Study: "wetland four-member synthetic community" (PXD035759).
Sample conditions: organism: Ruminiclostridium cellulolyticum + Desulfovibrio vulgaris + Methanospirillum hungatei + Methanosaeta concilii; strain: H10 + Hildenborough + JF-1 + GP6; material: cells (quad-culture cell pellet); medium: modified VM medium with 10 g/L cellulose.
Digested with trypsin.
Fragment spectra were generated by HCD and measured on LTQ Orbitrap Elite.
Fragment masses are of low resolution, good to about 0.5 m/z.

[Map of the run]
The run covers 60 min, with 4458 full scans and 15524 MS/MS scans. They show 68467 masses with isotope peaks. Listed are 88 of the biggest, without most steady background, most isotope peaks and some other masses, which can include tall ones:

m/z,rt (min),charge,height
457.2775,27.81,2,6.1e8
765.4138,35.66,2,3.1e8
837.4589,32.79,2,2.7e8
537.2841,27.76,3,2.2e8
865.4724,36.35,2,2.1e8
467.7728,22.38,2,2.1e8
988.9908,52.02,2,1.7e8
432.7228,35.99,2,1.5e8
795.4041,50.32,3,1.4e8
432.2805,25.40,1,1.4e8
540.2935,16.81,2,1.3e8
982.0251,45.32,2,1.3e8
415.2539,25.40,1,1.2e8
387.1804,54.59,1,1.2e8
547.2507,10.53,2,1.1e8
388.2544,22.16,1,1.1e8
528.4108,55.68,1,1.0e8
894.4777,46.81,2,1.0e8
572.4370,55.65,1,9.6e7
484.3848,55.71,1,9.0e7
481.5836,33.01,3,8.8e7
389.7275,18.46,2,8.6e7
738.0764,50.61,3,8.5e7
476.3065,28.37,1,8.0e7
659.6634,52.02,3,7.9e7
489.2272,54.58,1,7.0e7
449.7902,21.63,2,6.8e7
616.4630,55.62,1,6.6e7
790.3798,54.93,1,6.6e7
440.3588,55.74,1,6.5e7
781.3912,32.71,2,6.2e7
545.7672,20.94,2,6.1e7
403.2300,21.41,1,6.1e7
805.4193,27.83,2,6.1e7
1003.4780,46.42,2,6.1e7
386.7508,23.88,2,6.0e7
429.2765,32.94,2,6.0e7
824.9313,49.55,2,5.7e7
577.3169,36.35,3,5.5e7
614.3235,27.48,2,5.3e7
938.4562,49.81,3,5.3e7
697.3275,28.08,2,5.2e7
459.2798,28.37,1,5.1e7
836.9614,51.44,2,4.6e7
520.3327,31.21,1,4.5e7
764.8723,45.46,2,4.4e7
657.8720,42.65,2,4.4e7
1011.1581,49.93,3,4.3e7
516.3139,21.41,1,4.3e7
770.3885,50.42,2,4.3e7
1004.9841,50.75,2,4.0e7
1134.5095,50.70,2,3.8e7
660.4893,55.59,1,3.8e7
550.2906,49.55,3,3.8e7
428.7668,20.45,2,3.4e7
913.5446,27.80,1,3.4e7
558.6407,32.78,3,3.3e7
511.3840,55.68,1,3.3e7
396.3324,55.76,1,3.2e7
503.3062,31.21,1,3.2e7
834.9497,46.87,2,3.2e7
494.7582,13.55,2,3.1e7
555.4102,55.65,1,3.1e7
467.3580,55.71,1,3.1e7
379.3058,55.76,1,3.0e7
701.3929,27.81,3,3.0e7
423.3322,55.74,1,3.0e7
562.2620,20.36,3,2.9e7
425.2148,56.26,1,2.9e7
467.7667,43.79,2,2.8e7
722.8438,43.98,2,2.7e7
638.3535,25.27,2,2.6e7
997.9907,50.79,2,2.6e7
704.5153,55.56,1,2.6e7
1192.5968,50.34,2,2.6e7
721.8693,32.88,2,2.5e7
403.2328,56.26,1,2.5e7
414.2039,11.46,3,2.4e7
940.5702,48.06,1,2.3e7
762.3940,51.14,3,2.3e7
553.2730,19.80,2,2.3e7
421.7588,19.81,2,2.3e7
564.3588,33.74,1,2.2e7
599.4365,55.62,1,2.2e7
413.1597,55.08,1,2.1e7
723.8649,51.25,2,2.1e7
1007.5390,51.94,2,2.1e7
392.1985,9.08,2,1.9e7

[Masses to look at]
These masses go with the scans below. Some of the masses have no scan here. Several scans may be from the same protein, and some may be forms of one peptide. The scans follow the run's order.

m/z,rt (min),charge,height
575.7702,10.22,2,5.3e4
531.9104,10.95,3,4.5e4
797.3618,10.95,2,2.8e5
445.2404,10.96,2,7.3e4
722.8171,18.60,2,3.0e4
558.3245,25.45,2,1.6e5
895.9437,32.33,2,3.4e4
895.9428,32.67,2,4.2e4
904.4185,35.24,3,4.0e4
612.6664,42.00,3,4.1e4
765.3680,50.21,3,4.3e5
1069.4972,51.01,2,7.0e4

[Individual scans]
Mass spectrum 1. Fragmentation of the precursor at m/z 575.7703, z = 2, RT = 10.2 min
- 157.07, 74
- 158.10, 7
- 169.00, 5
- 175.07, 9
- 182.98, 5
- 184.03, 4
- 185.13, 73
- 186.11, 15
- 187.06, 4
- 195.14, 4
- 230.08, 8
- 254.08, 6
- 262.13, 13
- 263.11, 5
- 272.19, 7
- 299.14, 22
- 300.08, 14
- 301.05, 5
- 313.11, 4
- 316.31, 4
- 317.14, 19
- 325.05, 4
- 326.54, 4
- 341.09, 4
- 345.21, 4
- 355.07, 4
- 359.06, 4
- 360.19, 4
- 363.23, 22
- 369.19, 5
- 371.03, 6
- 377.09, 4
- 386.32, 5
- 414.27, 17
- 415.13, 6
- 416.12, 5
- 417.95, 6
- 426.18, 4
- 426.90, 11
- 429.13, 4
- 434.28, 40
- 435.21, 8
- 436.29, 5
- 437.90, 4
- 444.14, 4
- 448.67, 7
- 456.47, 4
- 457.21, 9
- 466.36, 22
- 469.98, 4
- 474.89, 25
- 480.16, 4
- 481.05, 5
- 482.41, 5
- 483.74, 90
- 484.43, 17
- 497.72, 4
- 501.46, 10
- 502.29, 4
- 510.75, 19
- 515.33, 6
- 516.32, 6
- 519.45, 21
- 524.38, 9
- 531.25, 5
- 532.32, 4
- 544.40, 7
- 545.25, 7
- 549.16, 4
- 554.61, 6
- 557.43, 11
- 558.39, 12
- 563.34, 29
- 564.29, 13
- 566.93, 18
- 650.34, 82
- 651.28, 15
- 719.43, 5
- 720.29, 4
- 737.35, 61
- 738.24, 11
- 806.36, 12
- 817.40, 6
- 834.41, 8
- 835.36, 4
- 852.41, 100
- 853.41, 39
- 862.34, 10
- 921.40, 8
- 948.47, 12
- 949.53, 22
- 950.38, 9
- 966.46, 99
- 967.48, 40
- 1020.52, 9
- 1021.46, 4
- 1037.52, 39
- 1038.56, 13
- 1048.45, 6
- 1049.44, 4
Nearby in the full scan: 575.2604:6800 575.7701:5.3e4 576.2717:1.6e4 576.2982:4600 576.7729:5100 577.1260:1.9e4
Possible sequences:
1) LANDSSEATSR: 99%
Protein: Methyl-accepting chemotaxis sensory transducer (Ccel_2526, B8I689)
Assigned peaks: 157.07 -> a2 or y1-18, 175.07 -> y1, 185.13 -> b2, 262.13 -> y2, 299.14 -> b3, 345.21 -> y3-18, 363.23 -> y3, 369.19 -> y7^2, 386.32 -> a4, 414.27 -> b4, 415.13 -> b4 iso1, 426.90 -> y8^2, 434.28 -> y4, 435.21 -> y4 iso1, 483.74 -> y9^2, 519.45 -> y10^2, 545.25 -> y5-18, 563.34 -> y5, 564.29 -> y5 iso1, 566.93 -> parent-18^2, 650.34 -> y6, 651.28 -> y6 iso1, 719.43 -> y7-18, 737.35 -> y7, 738.24 -> y7 iso1, 834.41 -> y8-18, 852.41 -> y8, 853.41 -> y8 iso1, 948.47 -> y9-18 or a10, 966.46 -> y9, 967.48 -> y9 iso1, 1037.52 -> y10, 1038.56 -> y10 iso1

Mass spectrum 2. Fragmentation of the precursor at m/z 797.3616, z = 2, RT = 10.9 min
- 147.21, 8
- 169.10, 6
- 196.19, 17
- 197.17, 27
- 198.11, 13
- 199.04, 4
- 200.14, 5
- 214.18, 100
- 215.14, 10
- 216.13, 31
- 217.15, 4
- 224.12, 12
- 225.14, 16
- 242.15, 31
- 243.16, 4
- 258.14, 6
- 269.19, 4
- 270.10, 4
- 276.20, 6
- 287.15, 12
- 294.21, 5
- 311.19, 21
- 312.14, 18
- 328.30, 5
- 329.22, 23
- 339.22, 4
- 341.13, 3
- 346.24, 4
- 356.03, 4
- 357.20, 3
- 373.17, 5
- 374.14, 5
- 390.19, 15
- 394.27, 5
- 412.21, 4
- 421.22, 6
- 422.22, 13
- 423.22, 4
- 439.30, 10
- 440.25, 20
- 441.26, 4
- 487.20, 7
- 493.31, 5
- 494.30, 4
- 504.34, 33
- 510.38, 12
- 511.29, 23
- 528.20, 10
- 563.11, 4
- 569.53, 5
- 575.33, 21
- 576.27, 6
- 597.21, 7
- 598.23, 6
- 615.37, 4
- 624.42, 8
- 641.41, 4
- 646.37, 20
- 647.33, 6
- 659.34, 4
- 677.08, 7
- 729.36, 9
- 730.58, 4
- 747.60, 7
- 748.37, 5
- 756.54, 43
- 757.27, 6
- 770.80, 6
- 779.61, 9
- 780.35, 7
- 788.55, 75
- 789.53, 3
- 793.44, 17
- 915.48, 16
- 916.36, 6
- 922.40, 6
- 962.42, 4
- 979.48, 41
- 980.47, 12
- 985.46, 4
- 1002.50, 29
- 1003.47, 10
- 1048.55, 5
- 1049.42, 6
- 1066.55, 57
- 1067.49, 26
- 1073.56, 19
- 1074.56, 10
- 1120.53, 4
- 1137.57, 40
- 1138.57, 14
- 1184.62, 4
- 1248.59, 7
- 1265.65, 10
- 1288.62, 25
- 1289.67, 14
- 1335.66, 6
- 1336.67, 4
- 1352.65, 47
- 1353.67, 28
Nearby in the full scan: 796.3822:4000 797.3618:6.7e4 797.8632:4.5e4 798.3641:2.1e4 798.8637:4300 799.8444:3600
Possible sequences:
1) QISQASGEM(+15.99)AANNEK: 99%
Protein: Methyl-accepting chemotaxis sensory transducer (Ccel_2526, B8I689)
Assigned peaks: 147.21 -> y1, 214.18 -> a2, 224.12 -> b2-18, 225.14 -> b2-17, 242.15 -> b2, 258.14 -> y2-18, 276.20 -> y2, 311.19 -> b3-18, 329.22 -> b3, 373.17 -> y3-17, 390.19 -> y3, 439.30 -> b4-18, 440.25 -> b4-17, 441.26 -> b4-17 iso1, 487.20 -> y4-17, 504.34 -> y4, 510.38 -> b5-18, 511.29 -> b5-17, 528.20 -> b5, 575.33 -> y5, 576.27 -> y5 iso1, 615.37 -> b6, 646.37 -> y6, 647.33 -> y6 iso1, 788.55 -> parent-18^2, 793.44 -> y7, 922.40 -> y8, 962.42 -> y9-17, 979.48 -> y9, 980.47 -> y9 iso1, 1002.50 -> b10-17, 1003.47 -> b10-17 iso1, 1048.55 -> y10-18, 1049.42 -> y10-17, 1066.55 -> y10, 1067.49 -> y10 iso1, 1073.56 -> b11-17, 1074.56 -> b11-17 iso1, 1120.53 -> y11-17, 1137.57 -> y11, 1138.57 -> y11 iso1, 1248.59 -> y12-17, 1265.65 -> y12, 1335.66 -> y13-17, 1336.67 -> y13-17 iso1, 1352.65 -> y13, 1353.67 -> y13 iso1

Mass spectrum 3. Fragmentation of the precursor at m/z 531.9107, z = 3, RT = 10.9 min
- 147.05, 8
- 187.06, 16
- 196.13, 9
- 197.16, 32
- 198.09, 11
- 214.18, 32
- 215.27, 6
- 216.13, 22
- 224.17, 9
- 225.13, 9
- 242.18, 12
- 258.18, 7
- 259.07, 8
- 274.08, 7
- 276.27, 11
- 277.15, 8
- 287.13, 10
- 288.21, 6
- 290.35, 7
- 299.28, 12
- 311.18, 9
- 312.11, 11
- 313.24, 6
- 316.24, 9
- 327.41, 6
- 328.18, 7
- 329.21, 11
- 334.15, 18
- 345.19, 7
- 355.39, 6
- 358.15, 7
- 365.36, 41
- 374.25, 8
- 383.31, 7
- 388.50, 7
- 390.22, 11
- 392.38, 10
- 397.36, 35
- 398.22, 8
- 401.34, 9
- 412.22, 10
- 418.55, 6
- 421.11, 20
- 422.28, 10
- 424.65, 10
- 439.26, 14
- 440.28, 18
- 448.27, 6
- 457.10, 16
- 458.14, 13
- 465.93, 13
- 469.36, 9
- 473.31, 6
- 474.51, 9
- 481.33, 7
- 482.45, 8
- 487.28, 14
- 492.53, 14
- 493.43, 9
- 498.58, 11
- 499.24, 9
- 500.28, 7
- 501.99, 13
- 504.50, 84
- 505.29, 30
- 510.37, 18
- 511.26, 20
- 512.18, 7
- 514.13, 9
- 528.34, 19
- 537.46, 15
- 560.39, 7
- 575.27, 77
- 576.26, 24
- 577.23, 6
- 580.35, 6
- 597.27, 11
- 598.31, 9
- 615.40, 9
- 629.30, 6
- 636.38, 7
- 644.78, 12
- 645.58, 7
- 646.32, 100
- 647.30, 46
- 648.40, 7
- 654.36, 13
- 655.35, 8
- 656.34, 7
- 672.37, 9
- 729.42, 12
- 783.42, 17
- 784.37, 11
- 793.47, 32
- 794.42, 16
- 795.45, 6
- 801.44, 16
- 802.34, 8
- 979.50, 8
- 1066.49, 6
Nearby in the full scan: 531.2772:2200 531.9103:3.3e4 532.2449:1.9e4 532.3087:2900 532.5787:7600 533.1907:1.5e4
The same neutral mass as scan 2, in a different charge state and at about the same time. Shared peaks include that scan's y2, y3, y4, y5, y6, y7, y9 and y10.
Possible sequences:
1) QISQASGEM(+15.99)AANNEK: 99%
Protein: Methyl-accepting chemotaxis sensory transducer (Ccel_2526, B8I689)
Assigned peaks: 147.05 -> y1, 214.18 -> a2, 224.17 -> b2-18, 242.18 -> b2, 258.18 -> y2-18, 276.27 -> y2, 311.18 -> b3-18, 312.11 -> b3-17, 329.21 -> b3, 390.22 -> y3, 392.38 -> b8-18^2, 397.36 -> y7^2, 401.34 -> b8^2, 439.26 -> b4-18, 440.28 -> b4-17, 465.93 -> b9-18^2, 487.28 -> y4-17, 504.50 -> y4, 510.37 -> b10^2 or b5-18, 511.26 -> b5-17, 512.18 -> b5-17 iso1, 528.34 -> b5, 575.27 -> y5, 576.26 -> y5 iso1, 597.27 -> b6-18, 615.40 -> b6, 629.30 -> y6-17, 646.32 -> y6, 647.30 -> y6 iso1, 672.37 -> b7, 793.47 -> y7, 794.42 -> y7 iso1, 801.44 -> b8, 802.34 -> b8 iso1, 979.50 -> y9, 1066.49 -> y10

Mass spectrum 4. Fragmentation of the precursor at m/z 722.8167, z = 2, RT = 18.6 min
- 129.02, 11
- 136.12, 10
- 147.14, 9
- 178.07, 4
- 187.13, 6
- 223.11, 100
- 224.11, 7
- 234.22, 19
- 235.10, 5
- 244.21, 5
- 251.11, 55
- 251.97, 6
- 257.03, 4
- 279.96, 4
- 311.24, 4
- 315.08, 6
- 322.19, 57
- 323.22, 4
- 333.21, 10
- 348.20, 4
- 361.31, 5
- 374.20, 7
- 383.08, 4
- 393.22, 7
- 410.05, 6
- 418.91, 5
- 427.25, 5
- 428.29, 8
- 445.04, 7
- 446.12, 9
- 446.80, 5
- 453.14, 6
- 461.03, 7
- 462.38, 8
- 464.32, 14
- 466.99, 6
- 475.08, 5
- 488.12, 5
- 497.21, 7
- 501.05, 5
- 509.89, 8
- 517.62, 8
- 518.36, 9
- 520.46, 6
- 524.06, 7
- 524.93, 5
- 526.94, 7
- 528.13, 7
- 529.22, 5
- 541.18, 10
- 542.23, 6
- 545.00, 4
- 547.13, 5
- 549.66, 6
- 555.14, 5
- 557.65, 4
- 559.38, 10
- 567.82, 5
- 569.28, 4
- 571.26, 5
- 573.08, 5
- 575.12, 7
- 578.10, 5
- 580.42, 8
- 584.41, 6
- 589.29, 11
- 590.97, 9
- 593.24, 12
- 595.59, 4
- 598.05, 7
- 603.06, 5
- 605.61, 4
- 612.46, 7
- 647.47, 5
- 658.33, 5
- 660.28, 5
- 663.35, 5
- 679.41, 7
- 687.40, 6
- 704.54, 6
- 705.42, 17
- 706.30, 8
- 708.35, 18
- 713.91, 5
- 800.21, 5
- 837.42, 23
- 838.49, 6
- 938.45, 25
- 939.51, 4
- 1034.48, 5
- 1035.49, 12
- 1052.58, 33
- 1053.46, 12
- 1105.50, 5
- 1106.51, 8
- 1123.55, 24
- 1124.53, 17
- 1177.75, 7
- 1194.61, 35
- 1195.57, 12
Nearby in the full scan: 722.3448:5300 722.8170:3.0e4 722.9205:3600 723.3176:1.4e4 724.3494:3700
Possible sequences:
1) SYAANTEDEMVSK: 99%
Protein: A-type ATP synthase subunit F (atpF, F4BZ03, Methanothrix soehngenii)
Assigned peaks: 136.12 -> imm Y, 147.14 -> y1, 223.11 -> a2, 234.22 -> y2, 251.11 -> b2, 322.19 -> b3, 333.21 -> y3, 393.22 -> b4, 464.32 -> y4, 593.24 -> y5, 708.35 -> y6, 837.42 -> y7, 838.49 -> y7 iso1, 938.45 -> y8, 939.51 -> y8 iso1, 1034.48 -> y9-18, 1035.49 -> y9-17, 1052.58 -> y9, 1053.46 -> y9 iso1, 1105.50 -> y10-18, 1106.51 -> y10-17, 1123.55 -> y10, 1124.53 -> y10 iso1, 1194.61 -> y11, 1195.57 -> y11 iso1

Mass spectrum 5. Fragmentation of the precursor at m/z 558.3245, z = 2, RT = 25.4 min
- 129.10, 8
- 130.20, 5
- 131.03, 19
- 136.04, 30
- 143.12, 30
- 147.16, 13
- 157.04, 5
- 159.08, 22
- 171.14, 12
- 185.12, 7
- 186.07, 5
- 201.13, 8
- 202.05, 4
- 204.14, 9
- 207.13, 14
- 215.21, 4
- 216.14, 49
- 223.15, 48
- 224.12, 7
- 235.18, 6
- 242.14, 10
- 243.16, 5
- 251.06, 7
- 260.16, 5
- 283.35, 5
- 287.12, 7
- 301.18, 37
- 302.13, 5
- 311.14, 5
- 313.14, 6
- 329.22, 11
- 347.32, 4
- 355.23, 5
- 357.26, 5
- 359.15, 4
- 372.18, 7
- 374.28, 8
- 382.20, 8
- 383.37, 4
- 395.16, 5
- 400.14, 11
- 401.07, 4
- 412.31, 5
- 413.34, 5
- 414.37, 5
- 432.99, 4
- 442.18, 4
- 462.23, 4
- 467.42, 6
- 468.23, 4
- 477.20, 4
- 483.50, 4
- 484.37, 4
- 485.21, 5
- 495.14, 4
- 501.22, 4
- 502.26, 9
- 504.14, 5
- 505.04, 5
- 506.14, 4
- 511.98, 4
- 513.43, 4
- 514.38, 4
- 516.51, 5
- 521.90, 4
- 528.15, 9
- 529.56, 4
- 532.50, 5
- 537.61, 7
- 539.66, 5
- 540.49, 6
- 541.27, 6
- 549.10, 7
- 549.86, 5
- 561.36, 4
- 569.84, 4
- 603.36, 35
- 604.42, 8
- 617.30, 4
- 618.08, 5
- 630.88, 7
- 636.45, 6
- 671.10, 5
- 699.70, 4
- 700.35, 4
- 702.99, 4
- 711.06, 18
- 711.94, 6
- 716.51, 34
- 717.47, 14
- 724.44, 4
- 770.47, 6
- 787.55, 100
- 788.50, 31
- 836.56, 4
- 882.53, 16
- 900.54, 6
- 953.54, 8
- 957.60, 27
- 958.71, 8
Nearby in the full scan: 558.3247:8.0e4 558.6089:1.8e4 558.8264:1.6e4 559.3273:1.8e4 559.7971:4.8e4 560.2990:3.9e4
Possible sequences:
1) SAGIALTQNLK: 99%
Protein: Methyl-accepting chemotaxis sensory transducer (Ccel_2526, B8I689)
Assigned peaks: 129.10 -> y1-18, 131.03 -> a2, 147.16 -> y1, 159.08 -> b2, 216.14 -> b3, 242.14 -> y2-18, 260.16 -> y2, 301.18 -> a4, 311.14 -> b4-18, 329.22 -> b4, 357.26 -> y3-17, 374.28 -> y3, 382.20 -> b5-18, 400.14 -> b5, 502.26 -> y4, 603.36 -> y5, 604.42 -> y5 iso1, 716.51 -> y6, 717.47 -> y6 iso1, 724.44 -> b8-18, 770.47 -> y7-17, 787.55 -> y7, 788.50 -> y7 iso1, 882.53 -> y8-18, 900.54 -> y8, 957.60 -> y9, 958.71 -> y9 iso1

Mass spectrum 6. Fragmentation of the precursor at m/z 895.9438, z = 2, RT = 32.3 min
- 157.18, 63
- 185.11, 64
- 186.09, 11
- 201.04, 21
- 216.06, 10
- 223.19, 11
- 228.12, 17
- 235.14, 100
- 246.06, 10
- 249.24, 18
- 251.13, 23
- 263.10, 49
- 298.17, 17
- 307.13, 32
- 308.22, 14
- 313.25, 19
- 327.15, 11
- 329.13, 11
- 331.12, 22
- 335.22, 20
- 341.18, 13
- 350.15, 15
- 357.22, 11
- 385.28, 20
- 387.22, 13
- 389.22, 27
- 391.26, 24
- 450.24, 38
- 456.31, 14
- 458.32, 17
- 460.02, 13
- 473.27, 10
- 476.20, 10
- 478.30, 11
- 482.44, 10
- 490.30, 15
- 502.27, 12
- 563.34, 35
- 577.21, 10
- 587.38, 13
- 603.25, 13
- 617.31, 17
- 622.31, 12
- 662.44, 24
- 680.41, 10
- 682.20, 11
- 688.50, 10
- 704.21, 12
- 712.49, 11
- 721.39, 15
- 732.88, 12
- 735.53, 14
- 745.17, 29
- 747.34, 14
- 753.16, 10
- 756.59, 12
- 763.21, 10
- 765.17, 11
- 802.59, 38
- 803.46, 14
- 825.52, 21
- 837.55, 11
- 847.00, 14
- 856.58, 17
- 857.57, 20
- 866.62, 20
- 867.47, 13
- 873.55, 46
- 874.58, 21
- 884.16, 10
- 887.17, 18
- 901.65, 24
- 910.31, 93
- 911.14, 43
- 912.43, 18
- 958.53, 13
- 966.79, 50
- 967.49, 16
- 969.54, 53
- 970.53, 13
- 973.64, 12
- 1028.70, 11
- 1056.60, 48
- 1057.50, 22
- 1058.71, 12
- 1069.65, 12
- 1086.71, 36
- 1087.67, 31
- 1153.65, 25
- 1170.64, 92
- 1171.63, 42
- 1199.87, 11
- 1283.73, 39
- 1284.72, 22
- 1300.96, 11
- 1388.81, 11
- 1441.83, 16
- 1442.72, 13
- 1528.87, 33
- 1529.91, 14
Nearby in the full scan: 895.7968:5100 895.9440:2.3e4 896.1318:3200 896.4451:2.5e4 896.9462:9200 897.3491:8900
Possible sequences:
1) VYSGTLNSGSYVLN(+0.98)STK: 98%
Protein: Elongation factor G (fusA, B8I5N7)
Assigned peaks: 235.14 -> a2, 263.10 -> b2, 335.22 -> y3, 350.15 -> b3, 389.22 -> b4-18, 450.24 -> y4, 490.30 -> b5-18, 563.34 -> y5, 662.44 -> y6, 721.39 -> y14^2, 735.53 -> b7, 765.17 -> y15^2, 825.52 -> y7, 887.17 -> parent-18^2, 912.43 -> y8, 969.54 -> y9, 970.53 -> y9 iso1, 1056.60 -> y10, 1057.50 -> y10 iso1, 1153.65 -> y11-17, 1170.64 -> y11, 1171.63 -> y11 iso1, 1283.73 -> y12, 1284.72 -> y12 iso1, 1441.83 -> y14, 1442.72 -> y14 iso1, 1528.87 -> y15, 1529.91 -> y15 iso1

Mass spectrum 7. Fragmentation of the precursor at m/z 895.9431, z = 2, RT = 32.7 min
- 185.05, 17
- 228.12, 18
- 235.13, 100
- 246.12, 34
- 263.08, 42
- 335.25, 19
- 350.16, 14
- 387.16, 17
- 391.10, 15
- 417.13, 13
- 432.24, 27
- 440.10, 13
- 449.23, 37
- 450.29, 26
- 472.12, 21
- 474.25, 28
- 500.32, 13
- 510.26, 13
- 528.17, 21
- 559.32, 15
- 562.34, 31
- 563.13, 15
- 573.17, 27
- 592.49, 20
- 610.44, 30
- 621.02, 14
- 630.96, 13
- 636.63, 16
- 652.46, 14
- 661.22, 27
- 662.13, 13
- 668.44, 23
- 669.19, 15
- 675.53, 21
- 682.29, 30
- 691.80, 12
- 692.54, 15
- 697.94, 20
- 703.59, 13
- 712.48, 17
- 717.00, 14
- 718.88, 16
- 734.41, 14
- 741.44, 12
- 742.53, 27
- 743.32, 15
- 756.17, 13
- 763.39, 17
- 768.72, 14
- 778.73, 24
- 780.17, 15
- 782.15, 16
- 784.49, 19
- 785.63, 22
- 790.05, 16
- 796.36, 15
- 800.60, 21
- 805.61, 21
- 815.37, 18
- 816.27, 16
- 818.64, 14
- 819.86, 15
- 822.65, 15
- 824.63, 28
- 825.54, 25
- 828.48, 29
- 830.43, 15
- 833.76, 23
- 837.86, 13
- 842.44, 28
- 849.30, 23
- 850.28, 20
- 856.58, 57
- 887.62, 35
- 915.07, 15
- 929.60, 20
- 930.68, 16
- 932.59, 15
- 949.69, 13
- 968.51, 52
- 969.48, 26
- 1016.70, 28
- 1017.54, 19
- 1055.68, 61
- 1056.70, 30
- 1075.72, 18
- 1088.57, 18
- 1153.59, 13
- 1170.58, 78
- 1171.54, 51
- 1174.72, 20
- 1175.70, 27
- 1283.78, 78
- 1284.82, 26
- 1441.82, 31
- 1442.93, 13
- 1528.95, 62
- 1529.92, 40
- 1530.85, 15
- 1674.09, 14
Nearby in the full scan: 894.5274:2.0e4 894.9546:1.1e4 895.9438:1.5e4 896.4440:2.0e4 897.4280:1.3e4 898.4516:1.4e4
The same precursor as scan 6 and at about the same time. A modification may sit on another residue here, which would move the fragments between the two sites. The peaks in common include scan 6's b2, b3, y3, y11, y12, y14 and y15.
Possible sequences:
1) VYSGTLN(+0.98)SGSYVLNSTK: 90%
2) VYSGTLNSGSYVLN(+0.98)STK: 5%
Protein: Elongation factor G (fusA, B8I5N7)
Assigned peaks (best match): 235.13 -> a2, 263.08 -> b2, 335.25 -> y3, 350.16 -> b3, 432.24 -> y4-17, 449.23 -> y4, 562.34 -> y5, 824.63 -> y7, 968.51 -> y9, 969.48 -> y9 iso1, 1055.68 -> y10, 1056.70 -> y10 iso1, 1153.59 -> y11-17, 1170.58 -> y11, 1171.54 -> y11 iso1, 1283.78 -> y12, 1284.82 -> y12 iso1, 1441.82 -> y14, 1442.93 -> y14 iso1, 1528.95 -> y15, 1529.92 -> y15 iso1

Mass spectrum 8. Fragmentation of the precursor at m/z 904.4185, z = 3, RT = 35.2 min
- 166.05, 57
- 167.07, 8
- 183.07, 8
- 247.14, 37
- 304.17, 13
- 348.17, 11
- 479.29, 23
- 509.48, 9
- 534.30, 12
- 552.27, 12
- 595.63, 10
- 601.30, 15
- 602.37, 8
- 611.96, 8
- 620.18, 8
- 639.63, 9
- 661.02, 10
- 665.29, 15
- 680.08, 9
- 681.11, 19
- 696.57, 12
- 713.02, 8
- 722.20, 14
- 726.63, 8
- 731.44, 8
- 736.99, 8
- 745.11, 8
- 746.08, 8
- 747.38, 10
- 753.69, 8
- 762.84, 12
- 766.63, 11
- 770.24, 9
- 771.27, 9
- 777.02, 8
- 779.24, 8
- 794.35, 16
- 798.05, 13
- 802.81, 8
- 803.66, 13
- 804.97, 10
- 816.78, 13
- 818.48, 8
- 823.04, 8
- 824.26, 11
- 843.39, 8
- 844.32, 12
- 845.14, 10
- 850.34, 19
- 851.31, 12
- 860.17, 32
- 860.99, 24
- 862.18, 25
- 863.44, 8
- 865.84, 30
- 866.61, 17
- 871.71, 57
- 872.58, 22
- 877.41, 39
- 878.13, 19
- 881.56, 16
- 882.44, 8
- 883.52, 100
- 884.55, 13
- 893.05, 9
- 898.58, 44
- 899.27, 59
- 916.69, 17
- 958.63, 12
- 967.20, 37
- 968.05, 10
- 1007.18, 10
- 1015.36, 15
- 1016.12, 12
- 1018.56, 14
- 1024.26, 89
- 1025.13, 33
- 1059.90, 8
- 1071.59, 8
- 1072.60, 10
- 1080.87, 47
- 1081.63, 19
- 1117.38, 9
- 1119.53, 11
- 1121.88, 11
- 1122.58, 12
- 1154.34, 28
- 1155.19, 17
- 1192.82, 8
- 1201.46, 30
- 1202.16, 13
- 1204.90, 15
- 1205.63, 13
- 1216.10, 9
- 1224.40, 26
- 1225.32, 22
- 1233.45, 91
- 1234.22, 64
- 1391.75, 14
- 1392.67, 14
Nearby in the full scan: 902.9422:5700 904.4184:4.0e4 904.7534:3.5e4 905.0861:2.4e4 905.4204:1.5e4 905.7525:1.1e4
Possible sequences:
1) VM(+15.99)GTM(+15.99)INTLNNVNSATHSLSDMSNK: 99%
Protein: Methyl-accepting chemotaxis sensory transducer (Ccel_2526, B8I689)
Assigned peaks: 247.14 -> b2, 304.17 -> b3, 348.17 -> y3, 479.29 -> y4, 534.30 -> b5-18, 552.27 -> b5, 661.02 -> b12^2, 665.29 -> b6, 696.57 -> y13^2, 736.99 -> y14-18^2, 746.08 -> y14^2, 779.24 -> b7, 794.35 -> y7, 802.81 -> y15^2, 860.17 -> y16^2, 863.44 -> b8-17 or y8-18, 871.71 -> y24^3, 881.56 -> y8, 882.44 -> y8 iso1, 898.58 -> parent-18^3, 916.69 -> y17^2, 967.20 -> y18^2, 1007.18 -> b19-18^2, 1018.56 -> y9, 1024.26 -> y19^2, 1059.90 -> b20^2, 1071.59 -> y20-18^2, 1080.87 -> y20^2, 1117.38 -> b21^2, 1119.53 -> y10, 1154.34 -> y21^2, 1204.90 -> y22^2, 1233.45 -> y23^2, 1391.75 -> y13, 1392.67 -> y13 iso1

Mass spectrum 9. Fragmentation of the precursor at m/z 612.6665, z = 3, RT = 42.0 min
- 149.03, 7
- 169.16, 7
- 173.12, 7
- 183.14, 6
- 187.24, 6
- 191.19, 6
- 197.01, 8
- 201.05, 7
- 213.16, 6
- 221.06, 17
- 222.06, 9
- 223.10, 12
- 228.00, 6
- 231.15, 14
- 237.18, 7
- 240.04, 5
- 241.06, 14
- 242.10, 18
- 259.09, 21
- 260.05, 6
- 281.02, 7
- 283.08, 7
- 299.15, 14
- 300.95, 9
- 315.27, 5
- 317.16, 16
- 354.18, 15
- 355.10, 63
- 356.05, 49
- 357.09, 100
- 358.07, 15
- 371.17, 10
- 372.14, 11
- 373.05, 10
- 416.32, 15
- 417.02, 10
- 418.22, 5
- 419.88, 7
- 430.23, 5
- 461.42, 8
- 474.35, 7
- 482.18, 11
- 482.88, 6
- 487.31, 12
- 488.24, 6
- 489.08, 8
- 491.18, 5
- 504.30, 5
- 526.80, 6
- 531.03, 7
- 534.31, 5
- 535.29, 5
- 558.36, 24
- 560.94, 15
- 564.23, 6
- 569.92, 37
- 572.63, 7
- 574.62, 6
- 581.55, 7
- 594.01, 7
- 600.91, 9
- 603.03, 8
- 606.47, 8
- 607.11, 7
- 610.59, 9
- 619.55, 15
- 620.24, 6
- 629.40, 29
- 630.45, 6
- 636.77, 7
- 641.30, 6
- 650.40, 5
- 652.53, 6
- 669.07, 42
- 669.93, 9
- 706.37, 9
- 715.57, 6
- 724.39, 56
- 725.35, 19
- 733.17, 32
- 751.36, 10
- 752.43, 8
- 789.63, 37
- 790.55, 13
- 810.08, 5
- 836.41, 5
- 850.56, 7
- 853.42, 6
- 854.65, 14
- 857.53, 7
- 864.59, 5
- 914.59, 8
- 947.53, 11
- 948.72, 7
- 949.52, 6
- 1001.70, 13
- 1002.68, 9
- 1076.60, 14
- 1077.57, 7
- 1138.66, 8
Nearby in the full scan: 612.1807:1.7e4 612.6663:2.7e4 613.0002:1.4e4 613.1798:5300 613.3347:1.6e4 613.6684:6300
Possible sequences:
1) EEIQVVHSGDIAAAVGLK: 99%
Protein: Elongation factor G (fusA, B8I5N7)
Assigned peaks: 231.15 -> a2, 241.06 -> b2-18, 259.09 -> b2, 299.15 -> y3-18, 317.16 -> y3, 354.18 -> b3-18, 372.14 -> b3, 416.32 -> y4, 482.18 -> b4-18, 487.31 -> y5, 558.36 -> y6, 560.94 -> y12-18^2, 569.92 -> y12^2, 619.55 -> y13^2, 629.40 -> y7, 630.45 -> y7 iso1, 669.07 -> y14^2, 733.17 -> y15^2, 751.36 -> b15-18^2, 789.63 -> y16^2, 857.53 -> y9, 914.59 -> y10, 1001.70 -> y11, 1002.68 -> y11 iso1, 1138.66 -> y12

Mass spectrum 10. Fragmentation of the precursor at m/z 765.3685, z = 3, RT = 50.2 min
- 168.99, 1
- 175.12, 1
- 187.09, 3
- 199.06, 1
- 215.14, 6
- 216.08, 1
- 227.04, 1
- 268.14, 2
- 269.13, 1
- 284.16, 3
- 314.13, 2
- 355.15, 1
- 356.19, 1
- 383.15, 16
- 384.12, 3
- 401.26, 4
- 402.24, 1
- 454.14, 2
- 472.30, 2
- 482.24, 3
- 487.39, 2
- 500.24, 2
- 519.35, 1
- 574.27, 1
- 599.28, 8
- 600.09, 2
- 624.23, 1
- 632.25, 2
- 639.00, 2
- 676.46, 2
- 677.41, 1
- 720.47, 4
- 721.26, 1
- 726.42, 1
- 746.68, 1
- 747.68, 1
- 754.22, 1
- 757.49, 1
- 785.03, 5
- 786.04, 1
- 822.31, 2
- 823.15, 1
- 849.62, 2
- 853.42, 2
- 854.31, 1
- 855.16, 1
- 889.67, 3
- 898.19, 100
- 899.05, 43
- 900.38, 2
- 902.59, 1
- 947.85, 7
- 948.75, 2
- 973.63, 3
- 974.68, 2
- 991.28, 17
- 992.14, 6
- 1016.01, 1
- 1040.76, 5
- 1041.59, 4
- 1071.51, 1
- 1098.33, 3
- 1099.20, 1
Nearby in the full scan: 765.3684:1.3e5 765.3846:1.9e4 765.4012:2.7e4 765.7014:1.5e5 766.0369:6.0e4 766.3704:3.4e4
Possible sequences:
1) VDVSVPEEYMGDVMGGLNARR: 99%
Protein: Elongation factor G (fusA, B8I5N7)
Assigned peaks: 187.09 -> a2, 215.14 -> b2, 314.13 -> b3, 383.15 -> b4-18, 384.12 -> b4-18 iso1, 401.26 -> b4, 472.30 -> a5, 482.24 -> b5-18, 599.28 -> y16^3, 720.47 -> y13^2, 785.03 -> y14^2, 849.62 -> y15^2, 898.19 -> y16^2, 947.85 -> y17^2, 991.28 -> y18^2, 1040.76 -> y19^2, 1098.33 -> y20^2

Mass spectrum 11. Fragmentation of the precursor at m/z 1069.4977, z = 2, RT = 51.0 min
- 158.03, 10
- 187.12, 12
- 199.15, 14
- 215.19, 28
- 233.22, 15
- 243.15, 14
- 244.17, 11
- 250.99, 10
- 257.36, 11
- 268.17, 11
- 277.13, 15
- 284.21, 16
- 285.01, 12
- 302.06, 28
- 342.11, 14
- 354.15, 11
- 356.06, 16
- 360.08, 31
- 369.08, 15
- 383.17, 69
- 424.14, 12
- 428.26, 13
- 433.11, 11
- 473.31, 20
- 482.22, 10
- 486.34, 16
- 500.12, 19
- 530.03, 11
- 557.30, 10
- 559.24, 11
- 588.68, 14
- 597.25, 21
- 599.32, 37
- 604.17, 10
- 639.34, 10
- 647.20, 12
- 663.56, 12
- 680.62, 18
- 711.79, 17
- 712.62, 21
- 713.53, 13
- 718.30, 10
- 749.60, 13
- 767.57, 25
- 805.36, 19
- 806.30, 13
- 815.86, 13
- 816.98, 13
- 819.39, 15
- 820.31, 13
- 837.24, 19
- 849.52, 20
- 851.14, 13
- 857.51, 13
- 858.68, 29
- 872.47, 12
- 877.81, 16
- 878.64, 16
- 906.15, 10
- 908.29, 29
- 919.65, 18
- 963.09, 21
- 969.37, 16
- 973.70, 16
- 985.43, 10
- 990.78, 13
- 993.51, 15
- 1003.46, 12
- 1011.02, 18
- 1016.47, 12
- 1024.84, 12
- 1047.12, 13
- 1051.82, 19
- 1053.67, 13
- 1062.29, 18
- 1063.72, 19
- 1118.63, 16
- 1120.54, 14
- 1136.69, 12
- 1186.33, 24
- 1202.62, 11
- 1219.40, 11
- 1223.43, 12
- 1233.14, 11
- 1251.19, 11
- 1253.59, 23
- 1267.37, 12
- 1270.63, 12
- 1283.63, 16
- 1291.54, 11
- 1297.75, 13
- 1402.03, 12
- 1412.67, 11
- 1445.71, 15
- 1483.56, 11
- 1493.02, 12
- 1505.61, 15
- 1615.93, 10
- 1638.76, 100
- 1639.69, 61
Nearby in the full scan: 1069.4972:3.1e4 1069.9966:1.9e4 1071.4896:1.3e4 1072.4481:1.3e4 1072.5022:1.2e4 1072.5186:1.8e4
Possible sequences:
1) VDVSVPEEYMGDVMGGLNAR: 95%
Protein: Elongation factor G (fusA, B8I5N7)
Assigned peaks: 158.03 -> y1-17, 187.12 -> a2, 215.19 -> b2, 342.11 -> y3-18, 360.08 -> y3, 383.17 -> b4-18, 473.31 -> y4, 482.22 -> b5-18, 500.12 -> b5, 597.25 -> b6, 718.30 -> y7, 837.24 -> b8-18, 1120.54 -> y11, 1283.63 -> y12, 1412.67 -> y13, 1638.76 -> y15, 1639.69 -> y15 iso1

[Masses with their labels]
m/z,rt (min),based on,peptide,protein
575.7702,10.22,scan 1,LANDSSEATSR,Methyl-accepting chemotaxis sensory transducer (B8I689)
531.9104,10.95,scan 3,QISQASGEM(+15.99)AANNEK,Methyl-accepting chemotaxis sensory transducer (B8I689)
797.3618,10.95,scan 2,QISQASGEM(+15.99)AANNEK,Methyl-accepting chemotaxis sensory transducer (B8I689)
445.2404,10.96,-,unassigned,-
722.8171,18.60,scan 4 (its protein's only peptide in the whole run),SYAANTEDEMVSK,atpF (rests on one peptide)
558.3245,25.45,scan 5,SAGIALTQNLK,Methyl-accepting chemotaxis sensory transducer (B8I689)
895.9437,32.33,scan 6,VYSGTLNSGSYVLN(+0.98)STK,fusA
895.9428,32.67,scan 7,VYSGTLN(+0.98)SGSYVLNSTK (site uncertain),fusA
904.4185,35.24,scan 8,VM(+15.99)GTM(+15.99)INTLNNVNSATHSLSDMSNK,Methyl-accepting chemotaxis sensory transducer (B8I689)
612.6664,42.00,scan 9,EEIQVVHSGDIAAAVGLK,fusA
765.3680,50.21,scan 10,VDVSVPEEYMGDVMGGLNARR,fusA
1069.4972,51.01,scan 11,VDVSVPEEYMGDVMGGLNAR,fusA

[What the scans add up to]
- Scans 1, 2, 3, 5 and 8: 4 peptides of Methyl-accepting chemotaxis sensory transducer (Ccel_2526, B8I689). These scans cover residues 212-222, 410-424, 435-459 and 547-557 of its 680 residues.
- Scans 6, 7, 9, 10 and 11: 4 peptides of Elongation factor G (fusA, B8I5N7). These scans cover residues 329-345, 363-380 and 606-626 of its 693 residues.